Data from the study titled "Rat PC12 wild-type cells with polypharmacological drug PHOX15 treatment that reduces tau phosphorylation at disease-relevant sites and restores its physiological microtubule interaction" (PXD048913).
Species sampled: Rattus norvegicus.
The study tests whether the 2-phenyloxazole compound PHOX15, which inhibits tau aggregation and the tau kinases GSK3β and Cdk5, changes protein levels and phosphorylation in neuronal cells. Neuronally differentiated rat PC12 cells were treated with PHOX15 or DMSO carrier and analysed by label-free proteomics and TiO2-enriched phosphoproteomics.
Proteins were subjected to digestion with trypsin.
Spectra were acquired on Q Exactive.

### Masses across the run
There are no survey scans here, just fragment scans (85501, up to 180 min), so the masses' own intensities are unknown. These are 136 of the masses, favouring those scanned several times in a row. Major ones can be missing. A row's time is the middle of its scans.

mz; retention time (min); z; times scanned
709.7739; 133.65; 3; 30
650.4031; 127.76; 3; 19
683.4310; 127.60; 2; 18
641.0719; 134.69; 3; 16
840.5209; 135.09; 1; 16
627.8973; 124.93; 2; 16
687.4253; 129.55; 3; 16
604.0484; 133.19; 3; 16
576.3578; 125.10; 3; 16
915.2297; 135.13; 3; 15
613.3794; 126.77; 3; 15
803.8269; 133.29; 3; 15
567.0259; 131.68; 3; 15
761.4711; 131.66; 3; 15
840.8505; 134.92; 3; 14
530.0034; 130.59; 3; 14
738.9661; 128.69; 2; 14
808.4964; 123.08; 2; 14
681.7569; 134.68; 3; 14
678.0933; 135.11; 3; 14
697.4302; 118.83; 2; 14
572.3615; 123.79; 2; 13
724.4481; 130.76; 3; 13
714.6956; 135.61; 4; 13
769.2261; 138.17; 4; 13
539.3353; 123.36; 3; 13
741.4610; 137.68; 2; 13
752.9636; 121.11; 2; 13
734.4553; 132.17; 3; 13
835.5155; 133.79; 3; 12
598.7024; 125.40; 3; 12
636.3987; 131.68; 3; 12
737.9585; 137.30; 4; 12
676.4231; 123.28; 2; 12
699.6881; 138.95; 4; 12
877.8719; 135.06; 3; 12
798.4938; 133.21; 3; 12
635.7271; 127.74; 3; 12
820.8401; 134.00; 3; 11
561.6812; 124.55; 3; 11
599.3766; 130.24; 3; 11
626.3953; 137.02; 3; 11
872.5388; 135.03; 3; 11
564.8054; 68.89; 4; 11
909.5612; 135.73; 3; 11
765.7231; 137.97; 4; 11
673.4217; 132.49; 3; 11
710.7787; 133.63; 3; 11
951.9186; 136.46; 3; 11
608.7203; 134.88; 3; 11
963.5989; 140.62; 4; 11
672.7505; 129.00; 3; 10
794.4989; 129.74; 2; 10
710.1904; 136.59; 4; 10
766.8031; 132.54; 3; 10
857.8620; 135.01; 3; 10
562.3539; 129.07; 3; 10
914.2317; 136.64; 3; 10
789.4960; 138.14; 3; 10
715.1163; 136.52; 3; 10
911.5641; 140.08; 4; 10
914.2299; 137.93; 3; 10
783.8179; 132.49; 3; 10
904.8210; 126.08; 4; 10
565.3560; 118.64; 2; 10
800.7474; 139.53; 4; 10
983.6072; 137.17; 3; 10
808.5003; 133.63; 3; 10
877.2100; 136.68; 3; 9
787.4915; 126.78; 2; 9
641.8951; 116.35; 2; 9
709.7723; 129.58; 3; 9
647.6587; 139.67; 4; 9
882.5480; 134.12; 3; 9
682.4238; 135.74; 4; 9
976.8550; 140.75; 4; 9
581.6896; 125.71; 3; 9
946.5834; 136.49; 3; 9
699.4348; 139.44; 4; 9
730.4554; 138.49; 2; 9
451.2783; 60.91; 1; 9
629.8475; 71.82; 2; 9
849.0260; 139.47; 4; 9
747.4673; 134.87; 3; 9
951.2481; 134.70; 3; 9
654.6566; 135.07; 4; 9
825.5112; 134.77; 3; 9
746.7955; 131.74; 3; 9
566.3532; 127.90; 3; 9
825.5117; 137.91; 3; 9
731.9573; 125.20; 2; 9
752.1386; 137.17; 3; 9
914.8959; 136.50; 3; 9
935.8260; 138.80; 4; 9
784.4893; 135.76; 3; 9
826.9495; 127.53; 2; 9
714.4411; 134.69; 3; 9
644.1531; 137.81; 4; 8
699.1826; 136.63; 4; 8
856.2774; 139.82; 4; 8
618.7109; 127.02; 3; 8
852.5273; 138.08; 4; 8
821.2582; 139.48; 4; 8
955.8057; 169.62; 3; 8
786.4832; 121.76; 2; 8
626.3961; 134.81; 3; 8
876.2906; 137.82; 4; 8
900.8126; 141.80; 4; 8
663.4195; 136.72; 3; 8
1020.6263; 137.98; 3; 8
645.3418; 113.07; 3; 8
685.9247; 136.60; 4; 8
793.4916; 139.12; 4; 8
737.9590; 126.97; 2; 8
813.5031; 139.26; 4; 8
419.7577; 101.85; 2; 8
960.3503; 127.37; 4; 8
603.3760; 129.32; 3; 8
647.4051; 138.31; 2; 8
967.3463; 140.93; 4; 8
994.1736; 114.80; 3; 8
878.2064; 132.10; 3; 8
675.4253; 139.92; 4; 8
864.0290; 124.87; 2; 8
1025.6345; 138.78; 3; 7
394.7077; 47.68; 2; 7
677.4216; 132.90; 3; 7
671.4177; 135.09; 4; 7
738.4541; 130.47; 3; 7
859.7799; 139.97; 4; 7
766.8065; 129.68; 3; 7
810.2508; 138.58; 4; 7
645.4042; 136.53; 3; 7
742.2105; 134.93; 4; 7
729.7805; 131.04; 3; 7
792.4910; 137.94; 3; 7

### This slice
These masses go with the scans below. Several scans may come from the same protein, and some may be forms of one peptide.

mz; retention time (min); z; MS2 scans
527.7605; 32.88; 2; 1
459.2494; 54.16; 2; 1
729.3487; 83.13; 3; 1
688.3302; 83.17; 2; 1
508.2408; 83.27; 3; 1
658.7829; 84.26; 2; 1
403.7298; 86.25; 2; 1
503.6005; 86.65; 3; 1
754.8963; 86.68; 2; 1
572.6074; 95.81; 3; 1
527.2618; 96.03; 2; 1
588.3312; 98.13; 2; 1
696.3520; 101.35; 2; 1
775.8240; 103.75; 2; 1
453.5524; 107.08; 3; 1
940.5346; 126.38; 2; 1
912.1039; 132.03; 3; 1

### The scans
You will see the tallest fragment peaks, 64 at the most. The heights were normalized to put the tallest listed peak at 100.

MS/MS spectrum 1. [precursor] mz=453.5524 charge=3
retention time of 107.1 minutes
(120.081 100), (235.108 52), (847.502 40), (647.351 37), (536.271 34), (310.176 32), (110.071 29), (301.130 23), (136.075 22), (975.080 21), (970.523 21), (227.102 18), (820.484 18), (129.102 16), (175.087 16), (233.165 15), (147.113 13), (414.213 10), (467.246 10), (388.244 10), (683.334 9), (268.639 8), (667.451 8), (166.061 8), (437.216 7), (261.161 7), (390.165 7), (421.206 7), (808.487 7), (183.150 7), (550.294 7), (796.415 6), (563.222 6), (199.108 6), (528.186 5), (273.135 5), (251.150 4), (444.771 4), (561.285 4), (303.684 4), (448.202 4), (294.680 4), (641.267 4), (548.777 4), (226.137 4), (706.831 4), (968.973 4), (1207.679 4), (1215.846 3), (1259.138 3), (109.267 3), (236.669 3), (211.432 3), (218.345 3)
Leading candidate: DFYHLFPEYK
Probability: 0.99
Competing matches: -
Marked peaks: 110.071 imm. H, 120.081 imm. F, 129.102 y1-H2O+, 136.075 imm. Y, 147.113 y1+, 199.108 int PE-CO, 227.102 int PE, 233.165 int LF-CO, 235.108 a2+, 251.150 int HL, 261.161 int LF, 268.639 y4++, 273.135 int YH-CO, 301.130 int YH, 310.176 y2+, 390.165 int PEY, 414.213 int YHL, 421.206 y3-H2O+, 467.246 y7++, 536.271 y4+, 548.777 y8++, 561.285 int FYHL, 563.222 b4+, 683.334 y5+, 796.415 y6+

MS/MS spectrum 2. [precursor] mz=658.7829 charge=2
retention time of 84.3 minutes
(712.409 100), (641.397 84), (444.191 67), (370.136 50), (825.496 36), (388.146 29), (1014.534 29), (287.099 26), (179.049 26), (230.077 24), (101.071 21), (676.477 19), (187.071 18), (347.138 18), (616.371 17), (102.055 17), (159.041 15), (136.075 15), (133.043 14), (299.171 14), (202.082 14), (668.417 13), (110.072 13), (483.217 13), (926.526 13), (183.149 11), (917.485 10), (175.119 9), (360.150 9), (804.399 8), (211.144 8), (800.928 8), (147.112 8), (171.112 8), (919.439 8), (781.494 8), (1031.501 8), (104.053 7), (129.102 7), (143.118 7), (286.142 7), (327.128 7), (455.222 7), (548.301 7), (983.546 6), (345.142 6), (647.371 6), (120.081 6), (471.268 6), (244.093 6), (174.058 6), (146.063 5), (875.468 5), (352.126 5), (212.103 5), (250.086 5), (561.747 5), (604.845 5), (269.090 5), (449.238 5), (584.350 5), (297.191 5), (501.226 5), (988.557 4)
Leading candidate: GLQVEGC(cam)EPPAC(cam)
Probability: 0.99
Competing matches: -
Marked peaks: 101.071 imm. Q, 102.055 imm. E, 133.043 imm. C(cam), 143.118 a2+, 171.112 b2+, 179.049 y1+, 250.086 y2+, 299.171 b3+, 347.138 y3+, 444.191 y4+

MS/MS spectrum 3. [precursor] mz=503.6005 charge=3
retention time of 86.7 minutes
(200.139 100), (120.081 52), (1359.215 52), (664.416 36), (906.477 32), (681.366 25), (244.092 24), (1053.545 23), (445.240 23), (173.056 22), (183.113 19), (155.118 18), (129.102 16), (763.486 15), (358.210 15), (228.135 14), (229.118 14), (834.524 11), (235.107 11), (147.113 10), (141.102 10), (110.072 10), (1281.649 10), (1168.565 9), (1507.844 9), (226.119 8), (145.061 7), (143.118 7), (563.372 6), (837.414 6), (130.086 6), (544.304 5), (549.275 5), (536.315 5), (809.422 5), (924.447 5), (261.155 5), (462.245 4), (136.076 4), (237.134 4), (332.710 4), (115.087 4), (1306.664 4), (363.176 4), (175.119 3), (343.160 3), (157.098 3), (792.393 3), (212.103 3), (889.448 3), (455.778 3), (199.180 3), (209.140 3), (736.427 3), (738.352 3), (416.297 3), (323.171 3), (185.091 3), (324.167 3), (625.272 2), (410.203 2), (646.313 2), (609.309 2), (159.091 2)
Leading candidate: NILDFPQHVSPNK
Probability: 0.99
Competing matches: -
Marked peaks: 110.072 imm. H, 120.081 imm. F, 129.102 y1-H2O+, 130.086 y1-NH3+, 147.113 y1+, 157.098 int SP-CO, 185.091 int SP, 200.139 a2+, 209.140 int HV-CO, 212.103 int PN, 226.119 int PQ, 228.135 b2+, 229.118 int LD, 237.134 int HV, 261.155 y2+, 324.167 int HVS, 358.210 y3+, 363.176 int PQH, 445.240 y4+, 462.245 int PQHV, 544.304 y5+, 549.275 int PQHVS, 681.366 y6+, 792.393 y7-NH3+, 809.422 y7+, 889.448 y8-NH3+, 906.477 y8+, 1053.545 y9+, 1168.565 y10+, 1281.649 y11+

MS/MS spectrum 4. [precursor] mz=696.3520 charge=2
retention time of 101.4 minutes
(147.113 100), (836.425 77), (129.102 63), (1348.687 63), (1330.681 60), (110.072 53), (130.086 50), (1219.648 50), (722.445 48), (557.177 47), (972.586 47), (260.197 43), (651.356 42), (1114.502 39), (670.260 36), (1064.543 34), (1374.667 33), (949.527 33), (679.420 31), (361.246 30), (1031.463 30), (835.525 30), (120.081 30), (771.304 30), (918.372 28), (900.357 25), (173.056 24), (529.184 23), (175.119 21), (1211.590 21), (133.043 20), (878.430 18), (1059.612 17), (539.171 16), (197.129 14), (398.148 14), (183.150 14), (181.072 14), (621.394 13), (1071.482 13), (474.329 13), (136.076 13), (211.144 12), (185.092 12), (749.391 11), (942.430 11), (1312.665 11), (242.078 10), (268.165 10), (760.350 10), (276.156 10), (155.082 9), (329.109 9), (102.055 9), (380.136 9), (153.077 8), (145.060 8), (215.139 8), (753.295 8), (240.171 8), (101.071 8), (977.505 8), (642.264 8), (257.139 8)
Leading candidate: (carb)-EC(cam)SHITFLTIK
Probability: 0.90
Competing matches: -
Marked peaks: 102.055 imm. E, 110.072 imm. H, 120.081 imm. F, 129.102 y1-H2O+, 130.086 y1-NH3+, 133.043 imm. C(cam), 145.060 a1+, 147.113 y1+, 173.056 b1+, 197.129 int IT-H2O, 215.139 int IT, 260.197 y2+, 361.246 y3+, 474.329 y4+, 529.184 a4+, 539.171 b4-H2O+, 557.177 b4+, 621.394 y5+, 642.264 a5+, 670.260 b5+, 722.445 y6+, 753.295 b6-H2O+, 771.304 b6+, 835.525 y7+, 900.357 b7-H2O+, 918.372 b7+, 972.586 y8+, 1031.463 b8+, 1059.612 y9+, 1114.502 b9-H2O+, 1219.648 y10+

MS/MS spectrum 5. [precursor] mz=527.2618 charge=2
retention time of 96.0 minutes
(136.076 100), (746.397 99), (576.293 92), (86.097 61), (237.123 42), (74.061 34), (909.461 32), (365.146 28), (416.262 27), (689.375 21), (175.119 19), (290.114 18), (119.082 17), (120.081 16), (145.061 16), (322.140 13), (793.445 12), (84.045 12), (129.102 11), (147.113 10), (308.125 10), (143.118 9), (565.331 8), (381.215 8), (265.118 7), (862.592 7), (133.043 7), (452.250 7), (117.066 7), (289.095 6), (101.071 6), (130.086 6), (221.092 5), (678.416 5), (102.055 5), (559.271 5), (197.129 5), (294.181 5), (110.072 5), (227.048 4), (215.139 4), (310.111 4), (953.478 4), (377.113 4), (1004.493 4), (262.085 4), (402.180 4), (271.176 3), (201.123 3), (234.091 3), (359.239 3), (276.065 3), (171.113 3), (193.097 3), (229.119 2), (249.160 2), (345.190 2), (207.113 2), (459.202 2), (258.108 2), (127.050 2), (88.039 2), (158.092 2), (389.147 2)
Leading candidate: (carb)-TYGIC(cam)GAIR
Probability: 0.90
Competing matches: -
Marked peaks: 74.061 imm. T, 86.097 imm. L/I, 117.066 a1+, 133.043 imm. C(cam), 136.076 imm. Y, 143.118 int GI-CO, 145.061 b1+, 158.092 y1-NH3+, 171.113 int GI, 175.119 y1+, 193.097 int YG-CO, 221.092 int YG, 271.176 y2-NH3+, 289.095 int C(cam)GA, 290.114 b2-H2O+, 308.125 b2+, 345.190 y6++, 359.239 y3+, 365.146 b3+, 402.180 int IC(cam)GA, 416.262 y4+, 559.271 y5-NH3+, 576.293 y5+, 689.375 y6+, 746.397 y7+, 909.461 y8+

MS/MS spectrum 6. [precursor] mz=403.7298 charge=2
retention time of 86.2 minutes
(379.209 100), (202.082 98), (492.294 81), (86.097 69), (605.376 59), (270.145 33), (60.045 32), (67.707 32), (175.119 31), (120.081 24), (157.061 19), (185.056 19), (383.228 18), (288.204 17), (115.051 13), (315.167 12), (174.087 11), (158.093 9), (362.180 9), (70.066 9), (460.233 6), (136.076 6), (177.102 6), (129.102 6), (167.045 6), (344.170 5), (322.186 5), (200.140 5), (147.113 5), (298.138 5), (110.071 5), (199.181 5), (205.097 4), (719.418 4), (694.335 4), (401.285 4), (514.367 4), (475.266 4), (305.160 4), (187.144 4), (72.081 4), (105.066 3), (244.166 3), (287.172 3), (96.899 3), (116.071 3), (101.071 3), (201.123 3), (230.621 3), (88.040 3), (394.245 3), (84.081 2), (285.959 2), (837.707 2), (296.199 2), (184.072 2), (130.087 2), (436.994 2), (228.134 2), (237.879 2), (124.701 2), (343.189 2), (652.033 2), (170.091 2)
Leading candidate: SNLLGFR
Probability: 0.99
Competing matches: -
Marked peaks: 60.045 a1+, 86.097 imm. L/I, 120.081 imm. F, 158.093 y1-NH3+, 174.087 a2+, 175.119 y1+, 177.102 int GF-CO, 184.072 b2-H2O+, 185.056 b2-NH3+, 200.140 int NL-CO, 202.082 b2+, 205.097 int GF, 228.134 int NL, 287.172 a3+, 298.138 b3-NH3+, 305.160 y2-NH3+, 315.167 b3+, 322.186 y2+, 362.180 y3-NH3+, 379.209 y3+, 475.266 y4-NH3+, 492.294 y4+, 605.376 y5+, 719.418 y6+

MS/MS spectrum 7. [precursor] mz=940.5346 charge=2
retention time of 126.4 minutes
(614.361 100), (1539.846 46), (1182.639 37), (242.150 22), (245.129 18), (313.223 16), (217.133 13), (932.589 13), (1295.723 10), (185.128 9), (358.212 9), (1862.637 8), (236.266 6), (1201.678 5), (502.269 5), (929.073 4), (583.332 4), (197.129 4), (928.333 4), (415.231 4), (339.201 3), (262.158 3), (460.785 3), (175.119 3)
Leading candidate: LAGVPFLGSVPLDPQLTR
Probability: 0.90
Competing matches: -
Marked peaks: 175.119 y1+, 185.128 b2+, 197.129 int VP, 217.133 int PF-CO, 242.150 b3+, 245.129 int PF, 339.201 int PQL, 358.212 int PFL, 415.231 int PFLG, 614.361 y5+, 1182.639 y11+, 1295.723 y12+, 1539.846 y14+

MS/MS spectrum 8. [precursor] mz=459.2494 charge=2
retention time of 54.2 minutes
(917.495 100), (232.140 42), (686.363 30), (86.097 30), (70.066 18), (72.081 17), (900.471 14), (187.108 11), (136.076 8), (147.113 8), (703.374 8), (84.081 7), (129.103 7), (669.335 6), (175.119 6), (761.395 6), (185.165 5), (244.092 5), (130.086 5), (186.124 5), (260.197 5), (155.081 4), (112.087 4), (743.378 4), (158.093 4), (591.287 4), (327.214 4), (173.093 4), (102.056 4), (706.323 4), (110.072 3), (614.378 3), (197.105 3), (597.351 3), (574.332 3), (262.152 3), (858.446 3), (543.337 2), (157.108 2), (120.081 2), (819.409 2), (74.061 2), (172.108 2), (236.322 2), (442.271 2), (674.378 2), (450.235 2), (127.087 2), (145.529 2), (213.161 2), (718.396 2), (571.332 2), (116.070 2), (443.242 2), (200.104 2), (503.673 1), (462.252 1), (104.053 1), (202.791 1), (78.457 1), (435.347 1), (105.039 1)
Leading candidate: RGLPFDGR
Probability: 0.98
Competing matches: -
Marked peaks: 70.066 imm. P, 86.097 imm. L/I, 112.087 imm. R-NH3, 120.081 imm. F, 157.108 y1-H2O+, 158.093 y1-NH3+, 175.119 y1+, 197.105 b2-NH3+, 232.140 y2+, 327.214 b3+, 543.337 a5+, 571.332 b5+, 591.287 y5+, 669.335 b6-NH3+, 686.363 b6+, 743.378 b7+, 761.395 y7+, 917.495 p+

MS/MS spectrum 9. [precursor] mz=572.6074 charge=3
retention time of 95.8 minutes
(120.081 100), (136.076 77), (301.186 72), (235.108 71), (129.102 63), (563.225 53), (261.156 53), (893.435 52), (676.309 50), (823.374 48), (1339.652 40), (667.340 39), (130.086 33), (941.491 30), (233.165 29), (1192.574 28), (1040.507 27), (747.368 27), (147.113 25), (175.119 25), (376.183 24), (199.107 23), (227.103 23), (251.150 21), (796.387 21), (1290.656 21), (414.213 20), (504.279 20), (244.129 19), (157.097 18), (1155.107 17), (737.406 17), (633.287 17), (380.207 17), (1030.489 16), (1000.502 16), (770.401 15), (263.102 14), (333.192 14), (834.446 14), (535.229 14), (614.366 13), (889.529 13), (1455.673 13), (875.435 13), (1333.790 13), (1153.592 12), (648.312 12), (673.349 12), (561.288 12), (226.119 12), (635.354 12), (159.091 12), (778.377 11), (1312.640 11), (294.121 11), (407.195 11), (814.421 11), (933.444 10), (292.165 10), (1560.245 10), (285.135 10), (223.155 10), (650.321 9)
Against scan 1, this peptide measures about 357.16 Da heavier. The peaks in common include scan 1's b4+ and y1+. Moved by the same mass: scan 1's y2+ to 667.340 (y5+ here), y4+ to 893.435 (y7+ here), y5+ to 1040.507 (y8+ here), y6+ to 1153.592 (y9+ here).
Leading candidate: DFYHLFPEYKDNK
Probability: 0.99
Competing matches: -
Marked peaks: 120.081 imm. F, 129.102 y1-H2O+, 130.086 y1-NH3+, 136.076 imm. Y, 147.113 y1+, 199.107 int PE-CO, 223.155 int HL-CO, 227.103 int PE, 235.108 a2+, 244.129 y2-NH3+, 251.150 int HL, 261.156 y2+, 263.102 b2+, 292.165 int YK, 376.183 y3+, 407.195 int YKD, 414.213 int YHL, 504.279 y4+, 535.229 a4+, 563.225 b4+, 633.287 int PEYKD, 648.312 a5+, 650.321 y5-NH3+, 667.340 y5+, 676.309 b5+, 778.377 y6-H2O+, 796.387 y6+, 823.374 b6+, 875.435 y7-H2O+, 893.435 y7+, 1040.507 y8+, 1153.592 y9+, 1290.656 y10+, 1455.673 b11+

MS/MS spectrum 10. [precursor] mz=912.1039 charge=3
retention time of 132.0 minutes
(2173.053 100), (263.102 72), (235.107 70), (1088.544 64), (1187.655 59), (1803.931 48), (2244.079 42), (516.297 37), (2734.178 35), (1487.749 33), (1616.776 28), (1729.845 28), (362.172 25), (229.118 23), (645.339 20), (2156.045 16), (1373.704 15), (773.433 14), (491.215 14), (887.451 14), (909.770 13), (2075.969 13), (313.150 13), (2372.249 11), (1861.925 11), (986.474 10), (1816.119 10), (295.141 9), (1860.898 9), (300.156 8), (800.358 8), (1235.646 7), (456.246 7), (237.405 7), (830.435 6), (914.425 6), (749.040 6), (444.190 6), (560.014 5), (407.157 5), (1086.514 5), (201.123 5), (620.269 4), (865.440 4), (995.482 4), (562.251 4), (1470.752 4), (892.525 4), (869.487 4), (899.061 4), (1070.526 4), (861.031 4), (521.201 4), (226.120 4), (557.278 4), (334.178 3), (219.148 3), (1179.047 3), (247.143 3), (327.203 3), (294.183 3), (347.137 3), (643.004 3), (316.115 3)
Leading candidate: DFVEAPSQMLENWVWEKEPLMR
Probability: 0.99
Competing matches: -
Marked peaks: 201.123 int VE-CO, 219.148 int FV-CO, 229.118 int VE, 235.107 a2+, 247.143 int FV, 263.102 b2+, 295.141 int PSQ-H2O, 300.156 int VEA, 313.150 int PSQ, 334.178 a3+, 347.137 int SQM, 362.172 b3+, 444.190 int PSQM, 491.215 b4+, 516.297 y4+, 557.278 int PSQML, 562.251 b5+, 645.339 y5+, 773.433 y6+, 865.440 y13++, 986.474 y15-NH3++, 1070.526 y8-H2O+, 1088.544 y8+, 1373.704 y10+, 1487.749 y11+, 1616.776 y12+, 1729.845 y13+, 1860.898 y14+, 2075.969 y16+, 2156.045 y17-NH3+, 2173.053 y17+, 2244.079 y18+

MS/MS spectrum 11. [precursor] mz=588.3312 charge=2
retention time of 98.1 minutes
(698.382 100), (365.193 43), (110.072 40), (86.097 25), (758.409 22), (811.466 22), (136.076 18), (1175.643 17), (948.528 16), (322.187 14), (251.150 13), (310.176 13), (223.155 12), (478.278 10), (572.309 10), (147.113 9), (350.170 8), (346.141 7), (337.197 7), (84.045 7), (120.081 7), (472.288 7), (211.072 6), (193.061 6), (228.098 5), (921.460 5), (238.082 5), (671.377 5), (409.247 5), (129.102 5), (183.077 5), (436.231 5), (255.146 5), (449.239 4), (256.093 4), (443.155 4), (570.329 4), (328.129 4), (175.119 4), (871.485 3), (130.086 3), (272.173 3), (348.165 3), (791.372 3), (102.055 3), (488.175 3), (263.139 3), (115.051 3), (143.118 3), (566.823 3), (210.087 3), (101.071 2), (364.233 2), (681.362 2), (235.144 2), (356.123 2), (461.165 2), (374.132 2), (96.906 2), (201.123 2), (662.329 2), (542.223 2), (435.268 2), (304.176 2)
Leading candidate: (carb)-ALHIPESLPR
Probability: 0.85
Competing matches: -
Marked peaks: 84.045 imm. E-H2O, 86.097 imm. L/I, 102.055 imm. E, 110.072 imm. H, 115.051 b1+, 175.119 y1+, 201.123 int SL, 223.155 int LH-CO, 251.150 int LH, 255.146 y2-NH3+, 272.173 y2+, 337.197 a3+, 364.233 int LHI, 365.193 b3+, 472.288 y4+, 478.278 b4+, 681.362 y6-NH3+, 698.382 y6+, 811.466 y7+, 948.528 y8+

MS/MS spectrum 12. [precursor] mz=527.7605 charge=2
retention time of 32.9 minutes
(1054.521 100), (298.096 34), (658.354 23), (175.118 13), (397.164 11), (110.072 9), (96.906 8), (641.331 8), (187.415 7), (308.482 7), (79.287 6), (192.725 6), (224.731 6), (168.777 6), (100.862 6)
Leading candidate: C(cam)HVPETRR
Probability: 0.90
Competing matches: -
Marked peaks: 110.072 imm. H, 175.118 y1+, 298.096 b2+, 397.164 b3+, 641.331 y5-NH3+, 658.354 y5+, 1054.521 p+

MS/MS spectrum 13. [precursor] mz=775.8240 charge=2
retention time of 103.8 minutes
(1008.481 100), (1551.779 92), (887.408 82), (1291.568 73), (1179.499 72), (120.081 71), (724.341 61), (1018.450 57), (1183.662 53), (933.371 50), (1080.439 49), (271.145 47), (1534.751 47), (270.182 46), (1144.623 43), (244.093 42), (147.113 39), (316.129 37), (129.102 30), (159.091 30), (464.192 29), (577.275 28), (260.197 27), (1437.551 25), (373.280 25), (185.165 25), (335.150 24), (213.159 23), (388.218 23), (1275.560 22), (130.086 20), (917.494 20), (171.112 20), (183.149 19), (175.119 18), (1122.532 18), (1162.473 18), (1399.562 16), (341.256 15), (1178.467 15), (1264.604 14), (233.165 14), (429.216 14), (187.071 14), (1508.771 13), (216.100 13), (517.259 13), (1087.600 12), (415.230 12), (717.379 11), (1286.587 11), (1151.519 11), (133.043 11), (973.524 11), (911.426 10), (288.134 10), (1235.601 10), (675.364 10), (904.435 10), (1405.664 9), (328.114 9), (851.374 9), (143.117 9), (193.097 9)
Leading candidate: LGSDC(cam)MYFLEC(cam)R
Probability: 0.99
Competing matches: -
Marked peaks: 120.081 imm. F, 133.043 imm. C(cam), 143.117 a2+, 171.112 b2+, 175.119 y1+, 335.150 y2+, 464.192 y3+, 577.275 y4+, 724.341 y5+, 887.408 y6+, 1018.450 y7+, 1178.467 y8+, 1437.551 y11+
Looks chimeric with: WELNPGDGAFYGPK, charge 2, m/z 775.87; its peaks: 147.113 y1+, 316.129 b2+, 429.216 b3+, 911.426 y9+, 1008.481 y10+, 1235.601 y12+

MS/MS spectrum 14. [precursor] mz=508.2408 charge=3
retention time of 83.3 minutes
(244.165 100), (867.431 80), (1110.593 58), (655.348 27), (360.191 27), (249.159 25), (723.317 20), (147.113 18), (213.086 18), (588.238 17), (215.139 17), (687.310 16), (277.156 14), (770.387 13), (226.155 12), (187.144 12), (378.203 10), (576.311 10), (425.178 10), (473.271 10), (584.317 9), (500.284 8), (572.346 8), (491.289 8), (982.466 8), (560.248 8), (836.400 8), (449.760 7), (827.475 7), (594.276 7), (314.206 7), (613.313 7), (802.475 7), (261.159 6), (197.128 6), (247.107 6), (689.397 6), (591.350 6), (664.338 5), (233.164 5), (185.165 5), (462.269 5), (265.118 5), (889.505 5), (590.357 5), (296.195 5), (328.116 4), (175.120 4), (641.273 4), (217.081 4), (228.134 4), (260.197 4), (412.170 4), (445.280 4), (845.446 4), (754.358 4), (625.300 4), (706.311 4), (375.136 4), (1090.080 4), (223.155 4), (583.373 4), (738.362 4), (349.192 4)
Leading candidate: THADYVLEMNMAK
Probability: 0.90
Competing matches: -
Marked peaks: 147.113 y1+, 349.192 y3+, 425.178 b4+, 560.248 a5+, 588.238 b5+, 594.276 y5+, 687.310 b6+, 723.317 y6+, 836.400 y7+
Looks chimeric with: LYTLVLTDPDAPSRKDPK, charge 4, m/z 508.03; its peaks: 244.165 y2+, 277.156 b2+, 378.203 b3+, 491.289 b4+, 590.357 b5+, 827.475 y7+, 1110.593 y10+

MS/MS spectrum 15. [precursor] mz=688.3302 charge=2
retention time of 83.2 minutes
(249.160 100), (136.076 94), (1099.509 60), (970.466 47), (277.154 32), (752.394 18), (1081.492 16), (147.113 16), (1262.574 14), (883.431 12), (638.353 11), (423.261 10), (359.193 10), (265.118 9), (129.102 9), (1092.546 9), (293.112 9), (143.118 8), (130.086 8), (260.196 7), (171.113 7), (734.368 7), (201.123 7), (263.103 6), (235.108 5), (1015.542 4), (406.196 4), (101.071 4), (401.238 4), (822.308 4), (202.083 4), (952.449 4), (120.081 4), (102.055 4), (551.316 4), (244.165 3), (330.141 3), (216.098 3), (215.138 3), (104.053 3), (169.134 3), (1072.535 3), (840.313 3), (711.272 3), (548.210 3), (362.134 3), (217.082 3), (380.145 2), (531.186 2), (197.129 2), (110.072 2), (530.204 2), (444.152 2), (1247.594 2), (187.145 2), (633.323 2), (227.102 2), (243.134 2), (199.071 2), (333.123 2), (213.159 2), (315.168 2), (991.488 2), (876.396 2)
Leading candidate: LYESMNSQYLK
Probability: 0.99
Competing matches: -
Marked peaks: 101.071 imm. Q, 102.055 imm. E, 104.053 imm. M, 129.102 y1-H2O+, 130.086 y1-NH3+, 136.076 imm. Y, 147.113 y1+, 199.071 int ES-H2O, 202.083 int NS, 216.098 int SQ, 217.082 int ES, 249.160 a2+, 260.196 y2+, 265.118 int YE-CO, 277.154 b2+, 293.112 int YE, 330.141 int NSQ, 333.123 int SMN, 362.134 int YES-H2O, 380.145 int YES, 406.196 b3+, 423.261 y3+, 551.316 y4+, 638.353 y5+, 752.394 y6+, 883.431 y7+, 952.449 y8-H2O+, 970.466 y8+, 1081.492 y9-H2O+, 1099.509 y9+, 1262.574 y10+

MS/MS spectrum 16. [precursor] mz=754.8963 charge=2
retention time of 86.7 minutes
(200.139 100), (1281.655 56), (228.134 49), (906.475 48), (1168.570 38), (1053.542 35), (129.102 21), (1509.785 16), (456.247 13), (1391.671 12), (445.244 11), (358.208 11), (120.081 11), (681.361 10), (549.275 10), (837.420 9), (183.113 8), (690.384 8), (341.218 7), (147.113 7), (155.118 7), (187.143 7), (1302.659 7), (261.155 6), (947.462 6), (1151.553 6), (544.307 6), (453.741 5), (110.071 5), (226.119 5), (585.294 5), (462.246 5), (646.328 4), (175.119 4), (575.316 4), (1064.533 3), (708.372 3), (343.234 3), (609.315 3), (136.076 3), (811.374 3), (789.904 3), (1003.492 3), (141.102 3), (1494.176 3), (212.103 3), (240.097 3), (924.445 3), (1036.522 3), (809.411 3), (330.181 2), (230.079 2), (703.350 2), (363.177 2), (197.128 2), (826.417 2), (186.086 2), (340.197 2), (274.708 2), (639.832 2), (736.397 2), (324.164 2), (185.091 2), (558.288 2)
Same neutral mass as scan 3, at another charge and at about the same time. Shared peaks include that scan's y3+, y4+, y5+, y6+, y8+, y9+, y10+ and y11+.
Leading candidate: NILDFPQHVSPNK
Probability: 0.99
Competing matches: -
Marked peaks: 110.071 imm. H, 120.081 imm. F, 129.102 y1-H2O+, 147.113 y1+, 185.091 int SP, 200.139 a2+, 212.103 int PN, 226.119 int PQ, 228.134 b2+, 261.155 y2+, 324.164 int HVS, 340.197 y3-H2O+, 341.218 b3+, 358.208 y3+, 363.177 int PQH, 445.244 y4+, 453.741 y8++, 456.247 b4+, 462.246 int PQHV, 544.307 y5+, 549.275 int PQHVS, 585.294 b5-H2O+, 646.328 int PQHVSP, 681.361 y6+, 906.475 y8+, 947.462 b8-H2O+, 1036.522 y9-NH3+, 1053.542 y9+, 1151.553 y10-NH3+, 1168.570 y10+, 1281.655 y11+

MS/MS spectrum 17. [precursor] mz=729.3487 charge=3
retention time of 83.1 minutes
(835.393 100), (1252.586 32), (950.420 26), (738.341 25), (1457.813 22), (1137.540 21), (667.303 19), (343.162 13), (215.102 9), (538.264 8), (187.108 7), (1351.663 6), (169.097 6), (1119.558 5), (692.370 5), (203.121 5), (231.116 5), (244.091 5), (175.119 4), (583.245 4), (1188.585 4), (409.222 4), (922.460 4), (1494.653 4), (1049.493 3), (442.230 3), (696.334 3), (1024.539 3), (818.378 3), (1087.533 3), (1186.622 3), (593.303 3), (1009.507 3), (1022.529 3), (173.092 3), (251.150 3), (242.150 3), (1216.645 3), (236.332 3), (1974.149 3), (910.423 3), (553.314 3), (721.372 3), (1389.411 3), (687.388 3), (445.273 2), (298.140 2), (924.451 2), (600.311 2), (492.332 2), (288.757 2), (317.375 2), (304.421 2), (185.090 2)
Leading candidate: VDQVLHTQTDVDPAEEYAR
Probability: 0.99
Competing matches: -
Marked peaks: 169.097 int PA, 175.119 y1+, 187.108 a2+, 215.102 b2+, 244.091 int DQ, 251.150 int LH, 298.140 int PAE, 343.162 b3+, 409.222 y3+, 442.230 b4+, 538.264 y4+, 667.303 y5+, 692.370 b6+, 738.341 y6+, 818.378 y7-NH3+, 835.393 y7+, 922.460 y16++, 950.420 y8+, 1022.529 b9+, 1049.493 y9+, 1119.558 b10-H2O+, 1137.540 b10+, 1351.663 b12+, 1494.653 y13+

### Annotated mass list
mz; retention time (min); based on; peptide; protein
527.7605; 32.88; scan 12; C(cam)HVPETRR; Thop1
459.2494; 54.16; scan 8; RGLPFDGR; Thop1
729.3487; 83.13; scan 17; VDQVLHTQTDVDPAEEYAR; Thop1
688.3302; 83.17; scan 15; LYESMNSQYLK; Ctsa
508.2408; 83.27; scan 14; THADYVLEMNMAK; Thop1
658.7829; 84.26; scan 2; GLQVEGC(cam)EPPAC(cam); Thop1
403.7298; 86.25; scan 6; SNLLGFR; Thop1
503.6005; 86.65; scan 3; NILDFPQHVSPNK; Thop1
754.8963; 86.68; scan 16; NILDFPQHVSPNK; Thop1
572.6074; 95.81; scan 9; DFYHLFPEYKDNK; Ctsa
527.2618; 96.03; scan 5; (carb)-TYGIC(cam)GAIR; Rps21
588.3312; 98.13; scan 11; (carb)-ALHIPESLPR; Ctsa
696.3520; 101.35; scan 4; (carb)-EC(cam)SHITFLTIK; Ctsa
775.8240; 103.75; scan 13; LGSDC(cam)MYFLEC(cam)R; Rnf14
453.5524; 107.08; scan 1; DFYHLFPEYK; Ctsa
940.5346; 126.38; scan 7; LAGVPFLGSVPLDPQLTR; Nubp2
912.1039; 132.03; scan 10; DFVEAPSQMLENWVWEKEPLMR; Thop1

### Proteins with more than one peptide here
- Scans 1, 4, 9, 11 and 15: 5 peptides of Carboxypeptidase (Ctsa, A6JXC2). These scans cover residues 172-184, 362-371, 386-396 and 456-466 of its 493 residues.
- Scans 2, 3, 6, 8, 10, 12, 14, 16 and 17: 8 peptides of Thimet oligopeptidase (Thop1, P24155). These scans cover residues 80-92, 231-238, 267-286, 324-331, 499-520, 560-578 and 676-687 of its 687 residues.